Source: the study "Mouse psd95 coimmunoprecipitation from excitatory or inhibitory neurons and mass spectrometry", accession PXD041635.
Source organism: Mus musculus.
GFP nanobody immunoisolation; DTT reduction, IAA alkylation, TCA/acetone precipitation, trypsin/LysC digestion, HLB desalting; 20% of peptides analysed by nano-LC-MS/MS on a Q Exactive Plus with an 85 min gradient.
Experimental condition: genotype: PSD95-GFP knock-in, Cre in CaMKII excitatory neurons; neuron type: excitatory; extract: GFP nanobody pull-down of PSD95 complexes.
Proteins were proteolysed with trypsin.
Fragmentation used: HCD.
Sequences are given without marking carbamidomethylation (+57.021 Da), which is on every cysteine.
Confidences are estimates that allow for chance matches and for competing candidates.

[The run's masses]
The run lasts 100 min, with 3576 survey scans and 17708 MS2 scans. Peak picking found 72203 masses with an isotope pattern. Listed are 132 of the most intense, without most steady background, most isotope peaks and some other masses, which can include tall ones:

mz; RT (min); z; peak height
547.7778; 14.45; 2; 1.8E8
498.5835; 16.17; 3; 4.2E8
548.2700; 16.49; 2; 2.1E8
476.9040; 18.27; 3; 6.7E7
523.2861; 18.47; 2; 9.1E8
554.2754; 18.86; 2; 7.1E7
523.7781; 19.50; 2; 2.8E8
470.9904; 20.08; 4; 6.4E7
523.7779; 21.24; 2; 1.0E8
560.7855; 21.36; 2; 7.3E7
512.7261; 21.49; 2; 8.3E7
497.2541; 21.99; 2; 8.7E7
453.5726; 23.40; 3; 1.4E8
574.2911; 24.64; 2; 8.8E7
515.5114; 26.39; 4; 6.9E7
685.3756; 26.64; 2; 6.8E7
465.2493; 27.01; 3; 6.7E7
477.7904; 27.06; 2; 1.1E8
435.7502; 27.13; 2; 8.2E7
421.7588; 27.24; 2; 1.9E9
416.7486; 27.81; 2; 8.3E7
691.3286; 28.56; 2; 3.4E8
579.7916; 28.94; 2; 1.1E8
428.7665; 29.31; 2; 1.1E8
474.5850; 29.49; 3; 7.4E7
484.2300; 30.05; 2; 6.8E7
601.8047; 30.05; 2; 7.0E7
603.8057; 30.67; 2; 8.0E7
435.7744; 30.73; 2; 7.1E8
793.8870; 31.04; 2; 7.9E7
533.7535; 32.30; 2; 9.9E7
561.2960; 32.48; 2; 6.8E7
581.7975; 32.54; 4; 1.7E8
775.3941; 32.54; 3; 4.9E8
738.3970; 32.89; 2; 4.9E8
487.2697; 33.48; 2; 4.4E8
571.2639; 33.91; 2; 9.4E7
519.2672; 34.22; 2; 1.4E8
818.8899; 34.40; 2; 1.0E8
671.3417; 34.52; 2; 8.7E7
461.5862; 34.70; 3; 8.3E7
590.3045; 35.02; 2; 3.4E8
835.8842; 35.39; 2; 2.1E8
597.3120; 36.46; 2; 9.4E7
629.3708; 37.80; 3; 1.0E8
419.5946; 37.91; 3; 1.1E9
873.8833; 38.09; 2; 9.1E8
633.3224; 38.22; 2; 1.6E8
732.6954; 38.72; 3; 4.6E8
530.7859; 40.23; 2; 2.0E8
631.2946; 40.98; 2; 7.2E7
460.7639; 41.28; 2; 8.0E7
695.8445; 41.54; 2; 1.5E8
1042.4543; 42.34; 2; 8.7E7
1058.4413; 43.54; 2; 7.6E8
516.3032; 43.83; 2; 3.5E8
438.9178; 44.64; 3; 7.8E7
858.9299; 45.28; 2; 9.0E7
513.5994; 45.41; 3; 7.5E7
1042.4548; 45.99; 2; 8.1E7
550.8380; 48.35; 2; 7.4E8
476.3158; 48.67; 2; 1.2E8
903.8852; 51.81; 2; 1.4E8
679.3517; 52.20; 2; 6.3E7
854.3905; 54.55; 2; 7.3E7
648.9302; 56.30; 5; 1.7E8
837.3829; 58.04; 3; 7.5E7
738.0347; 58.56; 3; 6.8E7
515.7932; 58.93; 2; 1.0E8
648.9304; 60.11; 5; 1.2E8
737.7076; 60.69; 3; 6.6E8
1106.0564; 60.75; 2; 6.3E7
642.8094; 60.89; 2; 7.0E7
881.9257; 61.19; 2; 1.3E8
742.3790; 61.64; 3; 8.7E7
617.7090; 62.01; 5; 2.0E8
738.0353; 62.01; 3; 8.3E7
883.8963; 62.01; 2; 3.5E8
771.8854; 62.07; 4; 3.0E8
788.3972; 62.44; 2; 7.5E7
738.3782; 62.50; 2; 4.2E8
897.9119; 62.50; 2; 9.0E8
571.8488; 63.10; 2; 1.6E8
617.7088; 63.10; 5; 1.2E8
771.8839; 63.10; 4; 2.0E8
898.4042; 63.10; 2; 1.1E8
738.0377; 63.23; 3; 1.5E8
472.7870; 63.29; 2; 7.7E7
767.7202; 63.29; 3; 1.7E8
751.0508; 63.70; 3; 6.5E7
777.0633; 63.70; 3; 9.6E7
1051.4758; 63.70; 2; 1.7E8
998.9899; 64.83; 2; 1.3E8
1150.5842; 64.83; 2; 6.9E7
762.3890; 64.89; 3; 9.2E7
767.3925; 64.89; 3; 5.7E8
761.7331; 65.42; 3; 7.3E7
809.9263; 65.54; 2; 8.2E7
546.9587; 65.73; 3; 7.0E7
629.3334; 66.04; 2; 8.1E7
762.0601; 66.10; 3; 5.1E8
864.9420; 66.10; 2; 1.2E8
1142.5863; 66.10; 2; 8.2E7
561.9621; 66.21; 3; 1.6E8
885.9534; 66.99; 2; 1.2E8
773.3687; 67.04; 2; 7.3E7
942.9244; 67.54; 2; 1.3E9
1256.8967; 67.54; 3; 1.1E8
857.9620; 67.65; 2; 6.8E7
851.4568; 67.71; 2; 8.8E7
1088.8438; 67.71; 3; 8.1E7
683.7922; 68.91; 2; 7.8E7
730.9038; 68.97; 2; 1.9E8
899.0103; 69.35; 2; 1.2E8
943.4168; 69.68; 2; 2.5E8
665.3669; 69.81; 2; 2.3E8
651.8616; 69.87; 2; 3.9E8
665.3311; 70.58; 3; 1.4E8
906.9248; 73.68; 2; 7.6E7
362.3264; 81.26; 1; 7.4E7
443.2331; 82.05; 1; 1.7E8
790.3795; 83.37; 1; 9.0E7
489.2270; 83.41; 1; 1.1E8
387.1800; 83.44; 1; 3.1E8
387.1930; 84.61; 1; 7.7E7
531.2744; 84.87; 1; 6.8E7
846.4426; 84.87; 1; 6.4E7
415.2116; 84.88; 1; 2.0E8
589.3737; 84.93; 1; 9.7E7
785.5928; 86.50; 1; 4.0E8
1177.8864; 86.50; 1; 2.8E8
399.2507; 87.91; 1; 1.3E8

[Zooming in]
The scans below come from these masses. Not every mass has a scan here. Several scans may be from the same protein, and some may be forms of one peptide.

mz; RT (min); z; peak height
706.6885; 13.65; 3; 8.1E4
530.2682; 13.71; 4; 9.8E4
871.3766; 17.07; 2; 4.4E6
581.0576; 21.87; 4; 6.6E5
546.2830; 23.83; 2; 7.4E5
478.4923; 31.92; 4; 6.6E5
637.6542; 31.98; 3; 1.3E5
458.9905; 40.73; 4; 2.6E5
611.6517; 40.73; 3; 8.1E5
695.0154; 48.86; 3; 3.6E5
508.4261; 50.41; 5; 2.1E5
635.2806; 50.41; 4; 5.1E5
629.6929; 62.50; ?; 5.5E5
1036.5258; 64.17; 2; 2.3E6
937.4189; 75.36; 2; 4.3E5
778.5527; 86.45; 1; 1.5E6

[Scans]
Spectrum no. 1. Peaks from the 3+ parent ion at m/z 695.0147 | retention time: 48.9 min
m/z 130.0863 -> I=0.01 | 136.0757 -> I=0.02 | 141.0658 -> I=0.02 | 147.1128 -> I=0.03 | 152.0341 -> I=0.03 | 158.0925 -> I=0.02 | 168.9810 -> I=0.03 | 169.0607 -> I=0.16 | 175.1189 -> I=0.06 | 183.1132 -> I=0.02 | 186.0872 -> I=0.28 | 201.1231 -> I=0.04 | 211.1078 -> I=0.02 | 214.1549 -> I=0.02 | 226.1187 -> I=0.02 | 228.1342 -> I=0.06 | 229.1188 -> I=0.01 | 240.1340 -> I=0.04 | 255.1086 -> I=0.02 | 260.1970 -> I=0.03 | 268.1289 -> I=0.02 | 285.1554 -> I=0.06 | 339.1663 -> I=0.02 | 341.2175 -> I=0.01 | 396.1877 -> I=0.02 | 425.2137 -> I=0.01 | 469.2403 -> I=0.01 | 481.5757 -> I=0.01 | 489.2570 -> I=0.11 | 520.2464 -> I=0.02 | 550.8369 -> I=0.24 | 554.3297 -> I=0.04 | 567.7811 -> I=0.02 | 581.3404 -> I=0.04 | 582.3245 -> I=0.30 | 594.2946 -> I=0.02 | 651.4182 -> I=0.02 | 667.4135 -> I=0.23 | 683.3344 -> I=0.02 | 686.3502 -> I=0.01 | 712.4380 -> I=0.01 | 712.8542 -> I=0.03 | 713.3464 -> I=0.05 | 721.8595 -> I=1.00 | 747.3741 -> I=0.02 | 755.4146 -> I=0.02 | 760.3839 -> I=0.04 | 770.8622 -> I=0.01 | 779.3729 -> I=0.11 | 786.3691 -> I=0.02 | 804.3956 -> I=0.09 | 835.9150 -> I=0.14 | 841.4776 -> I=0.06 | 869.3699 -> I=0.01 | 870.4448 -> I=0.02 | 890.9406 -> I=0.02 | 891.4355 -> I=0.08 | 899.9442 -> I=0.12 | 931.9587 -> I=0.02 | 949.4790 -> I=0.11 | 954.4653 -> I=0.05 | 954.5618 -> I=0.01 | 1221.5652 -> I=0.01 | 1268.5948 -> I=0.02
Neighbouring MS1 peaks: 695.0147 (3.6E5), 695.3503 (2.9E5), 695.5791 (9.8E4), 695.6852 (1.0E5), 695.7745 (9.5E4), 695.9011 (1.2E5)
Leading candidate: GQVQLDPQTLQDRDWQR 99%
Protein: Breakpoint cluster region protein (Bcr, Q6PAJ1)
Labelled peaks:
y1+ 175.1189
y3+ 489.2570
y5+ 760.3839
y11++ 721.8595
y12++ 779.3729
y13++ 835.9150
y14++ 899.9442
y15++ 949.4790
b2+ 186.0872
b3+ 285.1554
b15++ 890.9406
y11-H2O++ 712.8542
y11-NH3++ 713.3464
y12-NH3++ 770.8622
y14-NH3++ 891.4355
b2-NH3+ 169.0607
b3-NH3+ 268.1289
b4-NH3+ 396.1877
a2+ 158.0925
int LD-CO 201.1231
int PQ 226.1187
int QV 228.1342
int LD 229.1188
int VQL 341.2175
int PQTLQD 683.3344

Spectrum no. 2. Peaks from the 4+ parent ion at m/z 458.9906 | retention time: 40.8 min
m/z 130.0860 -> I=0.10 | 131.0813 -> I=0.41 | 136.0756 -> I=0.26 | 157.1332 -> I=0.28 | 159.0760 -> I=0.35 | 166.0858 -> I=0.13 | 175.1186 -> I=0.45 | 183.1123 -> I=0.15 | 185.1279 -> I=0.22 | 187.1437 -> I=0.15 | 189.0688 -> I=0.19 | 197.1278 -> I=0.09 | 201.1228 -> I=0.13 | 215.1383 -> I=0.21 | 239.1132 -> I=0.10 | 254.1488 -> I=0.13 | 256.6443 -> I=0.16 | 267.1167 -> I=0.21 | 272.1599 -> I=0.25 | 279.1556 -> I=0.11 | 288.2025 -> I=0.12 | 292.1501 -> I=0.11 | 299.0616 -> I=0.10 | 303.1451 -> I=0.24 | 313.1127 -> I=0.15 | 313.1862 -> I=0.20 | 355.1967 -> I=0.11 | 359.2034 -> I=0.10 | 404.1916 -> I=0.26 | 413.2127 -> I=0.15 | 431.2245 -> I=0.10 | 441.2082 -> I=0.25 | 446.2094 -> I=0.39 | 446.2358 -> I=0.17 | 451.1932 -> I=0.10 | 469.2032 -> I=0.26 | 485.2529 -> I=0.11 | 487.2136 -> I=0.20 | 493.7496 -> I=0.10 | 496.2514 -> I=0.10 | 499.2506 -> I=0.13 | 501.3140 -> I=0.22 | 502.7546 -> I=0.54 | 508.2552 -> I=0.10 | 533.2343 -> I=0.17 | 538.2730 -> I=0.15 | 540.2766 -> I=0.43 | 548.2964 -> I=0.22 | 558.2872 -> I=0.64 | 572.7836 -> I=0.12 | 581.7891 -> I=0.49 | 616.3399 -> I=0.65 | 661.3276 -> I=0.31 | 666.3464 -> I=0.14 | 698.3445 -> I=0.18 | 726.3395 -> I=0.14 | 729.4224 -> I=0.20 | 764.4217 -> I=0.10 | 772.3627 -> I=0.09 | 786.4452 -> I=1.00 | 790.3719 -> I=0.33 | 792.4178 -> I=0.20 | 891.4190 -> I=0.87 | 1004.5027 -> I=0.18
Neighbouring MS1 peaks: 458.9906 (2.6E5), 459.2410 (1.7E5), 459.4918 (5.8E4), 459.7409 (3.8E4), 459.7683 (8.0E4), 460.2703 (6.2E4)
Leading candidate: VKGDGTISAITEKETHF 99%
Protein: Sodium- and chloride-dependent GABA transporter 3 (Slc6a11, P31650)
Labelled peaks:
y1+ 166.0858
y2+ 303.1451
y3+ 404.1916
y4+ 533.2343
y5+ 661.3276
y6+ 790.3719
y7+ 891.4190
y7++ 446.2094
y8+ 1004.5027
y8++ 502.7546
y9++ 538.2730
y10++ 581.7891
b6+ 558.2872
y6-H2O+ 772.3627
y8-H2O++ 493.7496
y10-H2O++ 572.7836
b6-H2O+ 540.2766
int GTI-H2O 254.1488
int GTI 272.1599
int KETH 496.2514

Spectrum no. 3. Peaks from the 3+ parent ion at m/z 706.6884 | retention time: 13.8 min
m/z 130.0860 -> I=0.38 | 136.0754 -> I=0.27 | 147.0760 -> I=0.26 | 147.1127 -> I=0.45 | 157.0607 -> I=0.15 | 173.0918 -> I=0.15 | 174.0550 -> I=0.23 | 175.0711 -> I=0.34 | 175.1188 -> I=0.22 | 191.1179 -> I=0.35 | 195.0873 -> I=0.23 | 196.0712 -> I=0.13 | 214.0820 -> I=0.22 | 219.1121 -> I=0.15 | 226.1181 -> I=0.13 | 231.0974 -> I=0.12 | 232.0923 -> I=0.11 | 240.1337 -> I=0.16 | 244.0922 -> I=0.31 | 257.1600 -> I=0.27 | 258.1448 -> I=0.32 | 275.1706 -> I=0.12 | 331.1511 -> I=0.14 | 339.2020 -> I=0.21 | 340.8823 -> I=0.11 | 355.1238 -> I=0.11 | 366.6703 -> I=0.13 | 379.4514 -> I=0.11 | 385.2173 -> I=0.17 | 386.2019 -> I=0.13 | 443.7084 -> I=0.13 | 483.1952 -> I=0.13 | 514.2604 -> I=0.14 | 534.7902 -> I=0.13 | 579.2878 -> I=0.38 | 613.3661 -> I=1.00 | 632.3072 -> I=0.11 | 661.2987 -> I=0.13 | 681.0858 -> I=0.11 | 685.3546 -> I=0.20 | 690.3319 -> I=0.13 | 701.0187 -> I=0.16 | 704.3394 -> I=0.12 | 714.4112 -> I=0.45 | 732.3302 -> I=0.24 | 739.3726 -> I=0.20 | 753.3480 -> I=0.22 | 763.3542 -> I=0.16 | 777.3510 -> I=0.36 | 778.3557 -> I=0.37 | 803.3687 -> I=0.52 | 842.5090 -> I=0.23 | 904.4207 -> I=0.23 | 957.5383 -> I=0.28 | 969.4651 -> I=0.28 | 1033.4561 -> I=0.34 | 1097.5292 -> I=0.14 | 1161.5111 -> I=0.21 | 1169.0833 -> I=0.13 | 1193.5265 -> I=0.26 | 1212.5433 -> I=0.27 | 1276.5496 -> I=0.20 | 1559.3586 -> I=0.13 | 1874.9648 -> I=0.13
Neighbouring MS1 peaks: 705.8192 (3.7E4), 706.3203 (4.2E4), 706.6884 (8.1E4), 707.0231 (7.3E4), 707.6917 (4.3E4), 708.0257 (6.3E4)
Leading candidate: IRDQ[+0.9840]M[+15.9949]AATEQDKTPLQQK 95%
Protein: Sarcoplasmic/endoplasmic reticulum calcium ATPase 1 (Atp2a1, Q8R429)
Labelled peaks:
y1+ 147.1127
y2+ 275.1706
y5+ 613.3661
y6+ 714.4112
y7+ 842.5090
y8+ 957.5383
b3+ 385.2173
b4+ 514.2604
b5+ 661.2987
b5++ 331.1511
b6+ 732.3302
b6++ 366.6703
b7+ 803.3687
b8+ 904.4207
b9+ 1033.4561
b10+ 1161.5111
b11+ 1276.5496
b13++ 753.3480
y1-NH3+ 130.0860
y2-H2O+ 257.1600
y2-NH3+ 258.1448
y3-NH3+ 386.2019
y9-NH3++ 534.7902
y12-NH3++ 685.3546
b7-CH4SO+ 739.3726
b8-H2O++ 443.7084
b9-CH4SO+ 969.4651
b11-CH4SO+ 1212.5433
a6+ 704.3394
p-NH3+++ 701.0187
int AT 173.0918
int TE 231.0974
int QD 244.0922
int PLQ 339.2020

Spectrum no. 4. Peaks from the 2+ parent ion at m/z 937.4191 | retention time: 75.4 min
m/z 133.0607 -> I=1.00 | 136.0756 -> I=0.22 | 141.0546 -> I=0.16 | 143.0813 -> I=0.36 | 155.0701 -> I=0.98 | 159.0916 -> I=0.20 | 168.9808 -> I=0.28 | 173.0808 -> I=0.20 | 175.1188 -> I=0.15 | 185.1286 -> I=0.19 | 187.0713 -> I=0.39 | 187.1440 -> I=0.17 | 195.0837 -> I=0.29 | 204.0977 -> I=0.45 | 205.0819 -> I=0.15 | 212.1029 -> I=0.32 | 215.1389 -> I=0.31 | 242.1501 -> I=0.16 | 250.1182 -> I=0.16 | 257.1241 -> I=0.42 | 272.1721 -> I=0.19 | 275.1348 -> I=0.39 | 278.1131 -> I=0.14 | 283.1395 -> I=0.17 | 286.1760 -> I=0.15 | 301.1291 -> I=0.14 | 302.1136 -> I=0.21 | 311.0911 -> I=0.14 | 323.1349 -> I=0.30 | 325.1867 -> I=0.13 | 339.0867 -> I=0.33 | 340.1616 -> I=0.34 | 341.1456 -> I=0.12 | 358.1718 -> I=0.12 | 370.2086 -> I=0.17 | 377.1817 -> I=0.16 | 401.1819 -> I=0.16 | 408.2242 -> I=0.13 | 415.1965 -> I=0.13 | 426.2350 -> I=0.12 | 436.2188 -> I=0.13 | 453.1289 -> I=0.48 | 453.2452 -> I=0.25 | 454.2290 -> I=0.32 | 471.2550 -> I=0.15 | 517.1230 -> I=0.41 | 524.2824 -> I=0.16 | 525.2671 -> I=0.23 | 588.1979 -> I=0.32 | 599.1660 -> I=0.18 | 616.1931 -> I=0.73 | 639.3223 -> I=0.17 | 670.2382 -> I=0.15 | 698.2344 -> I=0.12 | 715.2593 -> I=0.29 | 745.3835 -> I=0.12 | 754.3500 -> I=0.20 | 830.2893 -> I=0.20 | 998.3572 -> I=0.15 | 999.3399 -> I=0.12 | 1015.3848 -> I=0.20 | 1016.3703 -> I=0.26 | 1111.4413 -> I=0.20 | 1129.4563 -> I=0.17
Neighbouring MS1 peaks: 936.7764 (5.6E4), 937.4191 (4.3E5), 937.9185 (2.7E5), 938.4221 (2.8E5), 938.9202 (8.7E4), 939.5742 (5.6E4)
Leading candidate: VCNY[+79.9663]VNWIQQTIAAN 90%
Protein: Trypsin (P00761, Sus scrofa), a common contaminant
Labelled peaks:
y1+ 133.0607
y2+ 204.0977
y3+ 275.1348
y7+ 745.3835
b6+ 830.2893
b7+ 1016.3703
b8+ 1129.4563
y2-NH3+ 187.0713
y3-H2O+ 257.1241
y4-H2O+ 370.2086
y5-H2O+ 471.2550
b4-H2O+ 599.1660
b5-H2O+ 698.2344
b7-H2O+ 998.3572
b7-NH3+ 999.3399
b8-H2O+ 1111.4413
int TIA 286.1760
int QQT-H2O 340.1616
int QQT 358.1718
imm(Y) 136.0756
imm(W) 159.0916

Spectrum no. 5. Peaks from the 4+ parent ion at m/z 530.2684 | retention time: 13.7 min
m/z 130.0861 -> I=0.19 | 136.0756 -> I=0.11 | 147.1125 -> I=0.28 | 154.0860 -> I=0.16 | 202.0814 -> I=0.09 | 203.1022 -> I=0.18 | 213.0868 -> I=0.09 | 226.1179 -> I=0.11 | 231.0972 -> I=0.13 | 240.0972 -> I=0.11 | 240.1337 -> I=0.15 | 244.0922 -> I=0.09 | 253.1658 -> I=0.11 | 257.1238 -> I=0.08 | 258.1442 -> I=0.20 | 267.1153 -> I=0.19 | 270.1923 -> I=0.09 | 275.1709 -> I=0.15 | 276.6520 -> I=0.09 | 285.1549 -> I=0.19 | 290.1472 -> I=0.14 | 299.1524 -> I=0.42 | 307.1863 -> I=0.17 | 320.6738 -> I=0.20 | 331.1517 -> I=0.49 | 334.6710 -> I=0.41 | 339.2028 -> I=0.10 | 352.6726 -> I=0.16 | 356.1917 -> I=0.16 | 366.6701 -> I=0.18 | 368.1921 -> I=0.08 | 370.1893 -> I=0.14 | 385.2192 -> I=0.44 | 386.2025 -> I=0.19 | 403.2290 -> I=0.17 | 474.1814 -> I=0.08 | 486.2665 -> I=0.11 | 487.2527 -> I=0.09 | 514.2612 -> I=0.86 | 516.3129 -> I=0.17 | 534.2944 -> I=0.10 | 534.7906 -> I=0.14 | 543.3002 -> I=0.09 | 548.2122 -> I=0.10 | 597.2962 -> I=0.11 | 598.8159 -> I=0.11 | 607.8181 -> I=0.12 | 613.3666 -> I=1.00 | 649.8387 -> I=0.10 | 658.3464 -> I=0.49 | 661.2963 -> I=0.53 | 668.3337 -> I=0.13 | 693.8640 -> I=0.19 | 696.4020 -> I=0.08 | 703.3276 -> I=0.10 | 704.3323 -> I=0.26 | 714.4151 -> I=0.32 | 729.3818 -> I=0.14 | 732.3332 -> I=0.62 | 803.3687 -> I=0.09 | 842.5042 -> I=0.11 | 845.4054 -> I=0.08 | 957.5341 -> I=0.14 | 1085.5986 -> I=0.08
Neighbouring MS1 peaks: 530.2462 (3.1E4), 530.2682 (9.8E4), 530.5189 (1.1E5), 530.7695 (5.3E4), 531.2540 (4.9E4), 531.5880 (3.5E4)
Same neutral mass as scan 3, at another charge and at about the same time. The peaks in common include scan 3's b6++, b7+, y1+, y2+, y5+, y6+, y7+ and y8+.
Leading candidate: IRDQ[+0.9840]M[+15.9949]AATEQDKTPLQQK 98%
Protein: Sarcoplasmic/endoplasmic reticulum calcium ATPase 1 (Atp2a1, Q8R429)
Labelled peaks:
y1+ 147.1125
y2+ 275.1709
y3+ 403.2290
y4+ 516.3129
y5+ 613.3666
y5++ 307.1863
y6+ 714.4151
y7+ 842.5042
y8+ 957.5341
y9+ 1085.5986
y9++ 543.3002
y10++ 607.8181
y11++ 658.3464
y12++ 693.8640
y13++ 729.3818
b2+ 270.1923
b3+ 385.2192
b4+ 514.2612
b5+ 661.2963
b5++ 331.1517
b6+ 732.3332
b6++ 366.6701
b7+ 803.3687
y1-NH3+ 130.0861
y2-NH3+ 258.1442
y3-NH3+ 386.2025
y6-H2O+ 696.4020
y9-H2O++ 534.2944
y9-NH3++ 534.7906
y10-H2O++ 598.8159
b2-NH3+ 253.1658
b3-NH3+ 368.1921
b5-CH4SO+ 597.2962
b6-CH4SO+ 668.3337
a4+ 486.2665
int TE-CO 203.1022
int TE-H2O 213.0868
int TE 231.0972
int QD 244.0922
int QQ 257.1238
int PLQ 339.2028
int TEQD 474.1814
int RDQ[+0.9840]M[+15.9949] 548.2122

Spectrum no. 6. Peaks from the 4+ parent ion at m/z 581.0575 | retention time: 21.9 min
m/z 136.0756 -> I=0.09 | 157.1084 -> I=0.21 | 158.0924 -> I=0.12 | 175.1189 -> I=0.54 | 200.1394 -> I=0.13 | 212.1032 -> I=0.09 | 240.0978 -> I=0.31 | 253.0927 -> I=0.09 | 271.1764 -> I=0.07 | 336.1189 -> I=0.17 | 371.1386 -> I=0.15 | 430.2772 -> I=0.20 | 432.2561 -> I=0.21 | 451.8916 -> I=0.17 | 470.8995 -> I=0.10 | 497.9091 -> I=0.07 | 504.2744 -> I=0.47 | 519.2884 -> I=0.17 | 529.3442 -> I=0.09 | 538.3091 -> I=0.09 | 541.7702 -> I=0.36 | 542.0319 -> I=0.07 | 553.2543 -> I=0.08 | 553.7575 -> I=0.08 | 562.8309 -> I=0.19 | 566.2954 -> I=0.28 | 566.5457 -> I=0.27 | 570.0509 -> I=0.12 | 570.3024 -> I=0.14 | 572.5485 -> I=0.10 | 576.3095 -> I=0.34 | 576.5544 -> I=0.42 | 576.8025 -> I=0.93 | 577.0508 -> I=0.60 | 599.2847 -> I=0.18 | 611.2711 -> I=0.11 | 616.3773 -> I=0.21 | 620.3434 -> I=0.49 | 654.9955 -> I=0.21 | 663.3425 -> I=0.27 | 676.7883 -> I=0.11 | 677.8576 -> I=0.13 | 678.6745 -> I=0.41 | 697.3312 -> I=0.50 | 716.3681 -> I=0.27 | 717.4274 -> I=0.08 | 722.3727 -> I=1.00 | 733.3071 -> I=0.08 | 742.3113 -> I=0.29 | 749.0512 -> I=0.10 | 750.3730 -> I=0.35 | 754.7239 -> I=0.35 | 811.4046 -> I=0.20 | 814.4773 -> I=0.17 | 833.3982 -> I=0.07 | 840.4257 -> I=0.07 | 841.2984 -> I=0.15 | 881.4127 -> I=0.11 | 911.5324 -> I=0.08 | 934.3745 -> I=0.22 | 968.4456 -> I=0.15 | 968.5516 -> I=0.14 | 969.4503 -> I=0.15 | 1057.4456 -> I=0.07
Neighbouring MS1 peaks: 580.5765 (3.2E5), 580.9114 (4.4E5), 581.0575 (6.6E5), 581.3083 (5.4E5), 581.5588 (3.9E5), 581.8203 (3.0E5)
Leading candidate: RPAAAASADRDDRGPPTSVAALR 99%
Protein: Breakpoint cluster region protein (Bcr, Q6PAJ1)
Labelled peaks:
y1+ 175.1189
y4+ 430.2772
y5+ 529.3442
y6+ 616.3773
y7+ 717.4274
y8+ 814.4773
y9+ 911.5324
y10+ 968.5516
y11++ 562.8309
y12++ 620.3434
y13++ 677.8576
y14+++ 504.2744
y16+++ 566.2954
y22+++ 722.3727
y22++++ 542.0319
b6+ 538.3091
b9+ 811.4046
b11++ 541.7702
b12++ 599.2847
b13+++ 451.8916
b14+++ 470.8995
b20+++ 654.9955
b21+++ 678.6745
b22+++ 716.3681
y1-H2O+ 157.1084
y1-NH3+ 158.0924
y2-NH3+ 271.1764
y16-NH3++ 840.4257
b14-NH3++ 697.3312
p-H2O++++ 576.5544
p-NH3++++ 576.8025
p-NH3++++ isotope 577.0508

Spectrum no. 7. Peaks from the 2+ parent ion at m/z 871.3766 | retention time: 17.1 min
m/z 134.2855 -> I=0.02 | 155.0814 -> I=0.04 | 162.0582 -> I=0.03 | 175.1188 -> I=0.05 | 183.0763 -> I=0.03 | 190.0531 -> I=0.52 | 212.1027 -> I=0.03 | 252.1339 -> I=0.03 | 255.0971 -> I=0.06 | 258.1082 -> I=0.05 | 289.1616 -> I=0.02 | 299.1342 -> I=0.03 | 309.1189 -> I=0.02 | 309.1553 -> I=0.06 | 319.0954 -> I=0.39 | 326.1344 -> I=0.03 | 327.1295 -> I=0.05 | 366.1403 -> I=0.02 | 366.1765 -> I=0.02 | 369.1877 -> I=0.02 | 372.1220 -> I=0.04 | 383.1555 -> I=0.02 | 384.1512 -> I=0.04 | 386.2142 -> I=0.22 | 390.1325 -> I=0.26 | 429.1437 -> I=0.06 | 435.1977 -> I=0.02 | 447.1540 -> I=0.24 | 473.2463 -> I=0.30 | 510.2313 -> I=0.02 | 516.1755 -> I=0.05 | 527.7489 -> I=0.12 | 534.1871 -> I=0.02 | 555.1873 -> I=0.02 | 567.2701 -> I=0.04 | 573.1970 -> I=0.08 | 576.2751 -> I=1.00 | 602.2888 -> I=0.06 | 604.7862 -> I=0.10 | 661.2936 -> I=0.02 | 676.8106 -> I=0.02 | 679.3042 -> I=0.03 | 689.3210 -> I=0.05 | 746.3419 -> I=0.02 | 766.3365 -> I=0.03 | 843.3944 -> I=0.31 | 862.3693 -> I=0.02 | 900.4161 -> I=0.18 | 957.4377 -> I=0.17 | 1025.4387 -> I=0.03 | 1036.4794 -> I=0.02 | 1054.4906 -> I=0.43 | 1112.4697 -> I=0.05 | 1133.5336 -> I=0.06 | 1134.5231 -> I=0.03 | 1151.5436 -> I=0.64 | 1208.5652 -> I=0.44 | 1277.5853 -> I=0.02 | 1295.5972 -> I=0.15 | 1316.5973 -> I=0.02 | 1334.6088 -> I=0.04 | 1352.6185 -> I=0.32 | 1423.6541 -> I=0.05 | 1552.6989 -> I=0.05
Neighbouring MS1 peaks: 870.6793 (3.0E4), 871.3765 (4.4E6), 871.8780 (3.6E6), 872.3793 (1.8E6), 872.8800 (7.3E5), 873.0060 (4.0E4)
Leading candidate: [+42.0106]-M[+15.9949]EAGSGPPGGPGSESPNR 99%
Protein: IQ motif and SEC7 domain-containing protein 2 (Iqsec2, Q5DU25)
Labelled peaks:
y1+ 175.1188
y2+ 289.1616
y3+ 386.2142
y4+ 473.2463
y5+ 602.2888
y6+ 689.3210
y7+ 746.3419
y8+ 843.3944
y9+ 900.4161
y10+ 957.4377
y11+ 1054.4906
y11++ 527.7489
y12+ 1151.5436
y12++ 576.2751
y13+ 1208.5652
y13++ 604.7862
y14+ 1295.5972
y15+ 1352.6185
y15++ 676.8106
y16+ 1423.6541
y17+ 1552.6989
b1+ 190.0531
b2+ 319.0954
b3+ 390.1325
b4+ 447.1540
b5+ 534.1871
y3-NH3+ 369.1877
y11-H2O+ 1036.4794
y12-H2O+ 1133.5336
y12-NH3+ 1134.5231
y12-H2O++ 567.2701
y14-H2O+ 1277.5853
y15-H2O+ 1334.6088
b2-CH4SO+ 255.0971
b3-CH4SO+ 326.1344
b3-H2O+ 372.1220
b4-CH4SO+ 383.1555
b4-H2O+ 429.1437
b5-H2O+ 516.1755
b6-H2O+ 573.1970
a1+ 162.0582
p-H2O++ 862.3693
int GP 155.0814
int PN 212.1027
int GPP 252.1339
int EAG 258.1082
int SPN 299.1342
int GPPG 309.1553
int PGGPG 366.1765

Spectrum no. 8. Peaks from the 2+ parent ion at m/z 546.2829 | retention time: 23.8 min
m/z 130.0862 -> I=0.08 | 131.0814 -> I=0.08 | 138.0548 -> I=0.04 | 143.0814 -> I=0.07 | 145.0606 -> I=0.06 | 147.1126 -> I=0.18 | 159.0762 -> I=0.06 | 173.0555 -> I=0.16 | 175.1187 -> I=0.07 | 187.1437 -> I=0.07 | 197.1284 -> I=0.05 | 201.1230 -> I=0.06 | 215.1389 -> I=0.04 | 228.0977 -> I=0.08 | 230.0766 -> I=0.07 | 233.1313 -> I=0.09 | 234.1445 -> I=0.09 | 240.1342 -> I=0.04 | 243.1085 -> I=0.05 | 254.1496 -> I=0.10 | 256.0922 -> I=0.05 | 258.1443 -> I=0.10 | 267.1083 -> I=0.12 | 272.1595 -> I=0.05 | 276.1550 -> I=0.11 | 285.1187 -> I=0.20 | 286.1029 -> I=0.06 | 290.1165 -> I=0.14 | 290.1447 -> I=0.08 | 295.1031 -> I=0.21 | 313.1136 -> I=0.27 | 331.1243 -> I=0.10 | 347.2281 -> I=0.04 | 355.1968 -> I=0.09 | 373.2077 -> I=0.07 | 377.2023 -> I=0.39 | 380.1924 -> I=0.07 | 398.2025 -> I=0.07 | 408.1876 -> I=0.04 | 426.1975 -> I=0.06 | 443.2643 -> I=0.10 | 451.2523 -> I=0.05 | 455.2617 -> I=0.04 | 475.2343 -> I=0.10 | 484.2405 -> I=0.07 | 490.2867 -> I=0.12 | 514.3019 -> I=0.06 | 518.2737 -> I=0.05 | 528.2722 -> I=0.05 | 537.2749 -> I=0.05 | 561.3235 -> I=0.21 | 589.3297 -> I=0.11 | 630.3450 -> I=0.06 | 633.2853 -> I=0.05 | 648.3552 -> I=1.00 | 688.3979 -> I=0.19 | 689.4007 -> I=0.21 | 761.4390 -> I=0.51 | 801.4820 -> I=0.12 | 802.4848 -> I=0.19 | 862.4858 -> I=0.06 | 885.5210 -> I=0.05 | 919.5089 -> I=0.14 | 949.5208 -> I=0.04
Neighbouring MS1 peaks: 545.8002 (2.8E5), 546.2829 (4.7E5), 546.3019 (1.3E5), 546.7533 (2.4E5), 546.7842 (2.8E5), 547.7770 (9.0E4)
Leading candidate: GDGTISAITEK 99%
Protein: Sodium- and chloride-dependent GABA transporter 3 (Slc6a11, P31650)
Labelled peaks:
y1+ 147.1126
y2+ 276.1550
y3+ 377.2023
y4+ 490.2867
y5+ 561.3235
y6+ 648.3552
y7+ 761.4390
y8+ 862.4858
y9+ 919.5089
b2+ 173.0555
b3+ 230.0766
b4+ 331.1243
y1-NH3+ 130.0862
y2-H2O+ 258.1443
y5-H2O++ 272.1595
y6-H2O+ 630.3450
y9-H2O++ 451.2523
b4-H2O+ 313.1136
b5-H2O+ 426.1975
a2+ 145.0606
p-H2O++ 537.2749
int GT-CO 131.0814
int GT 159.0762
int TI-CO 187.1437
int TI-H2O 197.1284
int IS 201.1230
int TI 215.1389
int TISA 373.2077
Further peaks fit a co-eluting peptide: AAM[+15.9949]IVNQLSK, charge 2, m/z 545.80; its peaks: b2+ 143.0814, y2+ 234.1445, b3+ 290.1165, y3+ 347.2281, y5+ 589.3297, y6+ 688.3979, y7+ 801.4820

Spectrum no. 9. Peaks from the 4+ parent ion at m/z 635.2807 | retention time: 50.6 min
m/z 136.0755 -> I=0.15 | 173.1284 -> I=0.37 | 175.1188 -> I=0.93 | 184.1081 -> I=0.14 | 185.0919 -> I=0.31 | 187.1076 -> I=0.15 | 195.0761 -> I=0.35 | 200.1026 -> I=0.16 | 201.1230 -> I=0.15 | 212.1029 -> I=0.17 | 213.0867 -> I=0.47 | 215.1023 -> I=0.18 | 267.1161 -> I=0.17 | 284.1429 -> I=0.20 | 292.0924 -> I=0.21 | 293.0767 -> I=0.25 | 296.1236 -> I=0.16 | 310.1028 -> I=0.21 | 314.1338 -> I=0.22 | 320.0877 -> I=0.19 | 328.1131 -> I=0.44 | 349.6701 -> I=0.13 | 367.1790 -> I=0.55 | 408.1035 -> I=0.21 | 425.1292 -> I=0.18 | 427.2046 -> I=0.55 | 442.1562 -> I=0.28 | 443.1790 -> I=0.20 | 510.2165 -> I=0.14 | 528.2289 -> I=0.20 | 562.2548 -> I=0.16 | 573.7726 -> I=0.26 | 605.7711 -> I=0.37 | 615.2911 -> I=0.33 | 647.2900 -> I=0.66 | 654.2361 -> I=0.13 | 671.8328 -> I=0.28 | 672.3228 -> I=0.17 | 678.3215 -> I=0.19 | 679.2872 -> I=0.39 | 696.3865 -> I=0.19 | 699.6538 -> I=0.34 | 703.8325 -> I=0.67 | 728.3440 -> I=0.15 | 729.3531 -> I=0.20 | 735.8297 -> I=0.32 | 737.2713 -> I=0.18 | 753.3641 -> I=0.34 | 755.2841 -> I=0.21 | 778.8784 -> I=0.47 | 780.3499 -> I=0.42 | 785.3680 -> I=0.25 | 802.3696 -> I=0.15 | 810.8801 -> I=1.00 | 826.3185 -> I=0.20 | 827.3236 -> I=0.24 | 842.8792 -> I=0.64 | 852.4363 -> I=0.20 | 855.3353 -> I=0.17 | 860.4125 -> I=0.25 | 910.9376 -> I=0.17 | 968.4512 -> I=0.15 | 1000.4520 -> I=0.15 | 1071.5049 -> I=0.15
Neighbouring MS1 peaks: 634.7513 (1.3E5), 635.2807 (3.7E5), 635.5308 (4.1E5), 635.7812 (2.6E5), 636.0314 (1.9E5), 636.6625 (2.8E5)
Leading candidate: NPDDPDTVDVIM[+15.9949]HM[+15.9949]LDRDHDR 95%
Protein: Filaggrin-2 (FLG2, Q5D862, Homo sapiens), a common contaminant
Labelled peaks:
y1+ 175.1188
y3+ 427.2046
y5++ 349.6701
y9++ 605.7711
y10++ 679.2872
y11++ 735.8297
y12++ 785.3680
y13++ 842.8792
y13+++ 562.2548
y16++ 1000.4520
y17+++ 699.6538
b2+ 212.1029
b4+ 442.1562
b6+ 654.2361
b7+ 755.2841
y9-CH4SO++ 573.7726
y10-CH4SO++ 647.2900
y11-CH4SO++ 703.8325
y12-CH4SO++ 753.3641
y13-CH4SO++ 810.8801
y16-CH4SO++ 968.4512
b2-NH3+ 195.0761
b3-NH3+ 310.1028
b4-NH3+ 425.1292
b7-H2O+ 737.2713
a2+ 184.1081
int PDT-H2O 296.1236
int PDT 314.1338
int PDD 328.1131
int PDTVD 528.2289

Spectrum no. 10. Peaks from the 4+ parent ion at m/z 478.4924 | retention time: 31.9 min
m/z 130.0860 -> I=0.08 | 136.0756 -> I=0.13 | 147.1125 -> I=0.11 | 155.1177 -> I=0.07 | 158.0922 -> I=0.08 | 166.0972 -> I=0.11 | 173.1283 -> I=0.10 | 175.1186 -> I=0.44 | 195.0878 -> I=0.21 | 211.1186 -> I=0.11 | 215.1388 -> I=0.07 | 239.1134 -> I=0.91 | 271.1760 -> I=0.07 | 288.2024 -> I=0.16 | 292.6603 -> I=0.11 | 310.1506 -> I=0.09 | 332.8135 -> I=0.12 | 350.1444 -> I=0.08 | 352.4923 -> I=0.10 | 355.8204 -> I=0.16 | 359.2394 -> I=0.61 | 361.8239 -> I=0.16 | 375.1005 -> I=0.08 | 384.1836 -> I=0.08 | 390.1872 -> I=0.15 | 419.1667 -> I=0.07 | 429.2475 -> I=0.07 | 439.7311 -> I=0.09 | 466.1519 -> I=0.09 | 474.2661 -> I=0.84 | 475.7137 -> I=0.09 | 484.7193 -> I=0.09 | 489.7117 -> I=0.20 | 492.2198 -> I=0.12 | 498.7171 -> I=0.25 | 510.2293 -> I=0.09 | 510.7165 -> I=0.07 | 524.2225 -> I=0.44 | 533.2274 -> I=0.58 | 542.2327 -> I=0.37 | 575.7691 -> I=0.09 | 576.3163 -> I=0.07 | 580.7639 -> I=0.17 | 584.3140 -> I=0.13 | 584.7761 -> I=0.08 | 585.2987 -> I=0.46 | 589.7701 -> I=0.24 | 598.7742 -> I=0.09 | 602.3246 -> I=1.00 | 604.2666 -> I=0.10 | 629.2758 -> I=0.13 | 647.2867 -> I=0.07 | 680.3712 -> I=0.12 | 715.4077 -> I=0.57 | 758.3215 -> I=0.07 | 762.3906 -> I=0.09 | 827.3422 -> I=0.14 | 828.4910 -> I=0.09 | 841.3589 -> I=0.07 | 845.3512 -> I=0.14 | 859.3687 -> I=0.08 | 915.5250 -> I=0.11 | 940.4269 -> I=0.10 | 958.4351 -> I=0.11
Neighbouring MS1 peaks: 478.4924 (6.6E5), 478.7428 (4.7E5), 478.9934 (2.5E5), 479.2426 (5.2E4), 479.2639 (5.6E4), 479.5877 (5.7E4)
Leading candidate: HTPSSHPDHSLLQDALR 99%
Protein: Breakpoint cluster region protein (Bcr, Q6PAJ1)
Labelled peaks:
y1+ 175.1186
y2+ 288.2024
y3+ 359.2394
y4+ 474.2661
y5+ 602.3246
y6+ 715.4077
y7+ 828.4910
y8+ 915.5250
y10++ 584.3140
b2+ 239.1134
b5+ 510.2293
b6+ 647.2867
b8+ 859.3687
b9++ 498.7171
b9+++ 332.8135
b10++ 542.2327
b10+++ 361.8239
b11++ 598.7742
y1-NH3+ 158.0922
y2-NH3+ 271.1760
y5-NH3+ 585.2987
y5-H2O++ 292.6603
b5-H2O+ 492.2198
b6-H2O+ 629.2758
b8-H2O+ 841.3589
b9-H2O++ 489.7117
b10-H2O++ 533.2274
b11-H2O++ 589.7701
a2+ 211.1186
int HPD 350.1444

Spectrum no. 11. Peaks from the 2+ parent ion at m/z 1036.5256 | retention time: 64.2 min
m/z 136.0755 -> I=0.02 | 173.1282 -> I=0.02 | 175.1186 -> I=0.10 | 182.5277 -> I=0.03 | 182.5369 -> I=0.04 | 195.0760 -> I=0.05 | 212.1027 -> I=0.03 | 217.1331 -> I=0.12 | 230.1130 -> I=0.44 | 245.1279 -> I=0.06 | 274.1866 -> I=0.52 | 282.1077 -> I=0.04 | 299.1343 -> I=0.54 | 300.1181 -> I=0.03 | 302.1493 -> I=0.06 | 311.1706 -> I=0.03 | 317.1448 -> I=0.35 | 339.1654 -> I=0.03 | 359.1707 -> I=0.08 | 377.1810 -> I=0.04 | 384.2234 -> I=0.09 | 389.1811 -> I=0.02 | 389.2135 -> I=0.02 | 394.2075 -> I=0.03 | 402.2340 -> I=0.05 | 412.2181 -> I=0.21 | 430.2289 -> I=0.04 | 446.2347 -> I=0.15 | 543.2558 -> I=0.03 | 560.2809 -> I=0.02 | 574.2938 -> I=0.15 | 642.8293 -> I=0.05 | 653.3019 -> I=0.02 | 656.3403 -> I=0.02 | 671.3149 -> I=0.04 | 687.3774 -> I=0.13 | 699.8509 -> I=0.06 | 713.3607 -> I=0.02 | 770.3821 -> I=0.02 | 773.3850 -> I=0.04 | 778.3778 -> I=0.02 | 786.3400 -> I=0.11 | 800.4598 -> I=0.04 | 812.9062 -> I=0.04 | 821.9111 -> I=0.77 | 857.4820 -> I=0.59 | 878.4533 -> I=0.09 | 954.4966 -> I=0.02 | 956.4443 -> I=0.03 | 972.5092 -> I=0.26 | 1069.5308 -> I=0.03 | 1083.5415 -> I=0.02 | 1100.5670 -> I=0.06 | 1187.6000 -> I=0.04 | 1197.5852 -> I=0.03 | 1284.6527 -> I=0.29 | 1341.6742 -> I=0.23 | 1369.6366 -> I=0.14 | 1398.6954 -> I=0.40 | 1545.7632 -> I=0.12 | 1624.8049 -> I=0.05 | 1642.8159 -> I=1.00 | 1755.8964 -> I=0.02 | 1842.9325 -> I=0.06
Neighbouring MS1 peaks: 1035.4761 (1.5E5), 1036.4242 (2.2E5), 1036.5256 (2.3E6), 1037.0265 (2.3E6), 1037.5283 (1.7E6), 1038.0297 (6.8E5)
Leading candidate: TQSLPFGGPSQN[+0.9840]GLLQGDVR 99%
Protein: Adhesion G protein-coupled receptor A1 (Adgra1, Q8C4G9)
Labelled peaks:
y1+ 175.1186
y2+ 274.1866
y3+ 389.2135
y4+ 446.2347
y5+ 574.2938
y6+ 687.3774
y7+ 800.4598
y8+ 857.4820
y9+ 972.5092
y10+ 1100.5670
y11+ 1187.6000
y12+ 1284.6527
y12++ 642.8293
y13+ 1341.6742
y14+ 1398.6954
y14++ 699.8509
y15+ 1545.7632
y15++ 773.3850
y16+ 1642.8159
y16++ 821.9111
y17+ 1755.8964
y17++ 878.4533
y18+ 1842.9325
b2+ 230.1130
b3+ 317.1448
b4+ 430.2289
y9-H2O+ 954.4966
y10-NH3+ 1083.5415
y16-H2O+ 1624.8049
y16-H2O++ 812.9062
b2-H2O+ 212.1027
b3-H2O+ 299.1343
b3-NH3+ 300.1181
b4-H2O+ 412.2181
b6-H2O+ 656.3403
b7-H2O+ 713.3607
b8-H2O+ 770.3821
a4+ 402.2340
int PF-CO 217.1331
int PF 245.1279
int PFG 302.1493
int PFGG 359.1707
int PFGGPS 543.2558

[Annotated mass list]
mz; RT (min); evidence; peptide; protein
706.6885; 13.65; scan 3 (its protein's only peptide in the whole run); IRDQ[+0.9840]M[+15.9949]AATEQDKTPLQQK; Atp2a1 (rests on one peptide)
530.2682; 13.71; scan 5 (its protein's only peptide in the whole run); IRDQ[+0.9840]M[+15.9949]AATEQDKTPLQQK; Atp2a1 (rests on one peptide)
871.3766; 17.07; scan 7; [+42.0106]-M[+15.9949]EAGSGPPGGPGSESPNR; Iqsec2
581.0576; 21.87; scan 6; RPAAAASADRDDRGPPTSVAALR; Bcr
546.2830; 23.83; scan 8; GDGTISAITEK; Slc6a11
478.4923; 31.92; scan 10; HTPSSHPDHSLLQDALR; Bcr
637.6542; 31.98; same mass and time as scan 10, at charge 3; HTPSSHPDHSLLQDALR; Bcr
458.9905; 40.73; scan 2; VKGDGTISAITEKETHF; Slc6a11
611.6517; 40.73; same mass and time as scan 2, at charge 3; VKGDGTISAITEKETHF; Slc6a11
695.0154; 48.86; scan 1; GQVQLDPQTLQDRDWQR; Bcr
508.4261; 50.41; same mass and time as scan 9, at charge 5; NPDDPDTVDVIM[+15.9949]HM[+15.9949]LDRDHDR; FLG2 of Homo sapiens, a contaminant
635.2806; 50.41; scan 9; NPDDPDTVDVIM[+15.9949]HM[+15.9949]LDRDHDR; FLG2 of Homo sapiens, a contaminant
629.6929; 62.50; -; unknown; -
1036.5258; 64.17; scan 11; TQSLPFGGPSQN[+0.9840]GLLQGDVR; Adgra1
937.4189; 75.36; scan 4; VCNY[+79.9663]VNWIQQTIAAN; Trypsin (P00761) of Sus scrofa, a contaminant
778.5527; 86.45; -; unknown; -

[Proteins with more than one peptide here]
- Scans 1, 6 and 10: 3 peptides of Breakpoint cluster region protein (Bcr, Q6PAJ1). These scans cover residues 133-155, 662-678 and 1000-1016 of its 1270 residues.
- Scans 2 and 8: 2 peptides of Sodium- and chloride-dependent GABA transporter 3 (Slc6a11, P31650). These scans cover residues 611-627 of its 627 residues.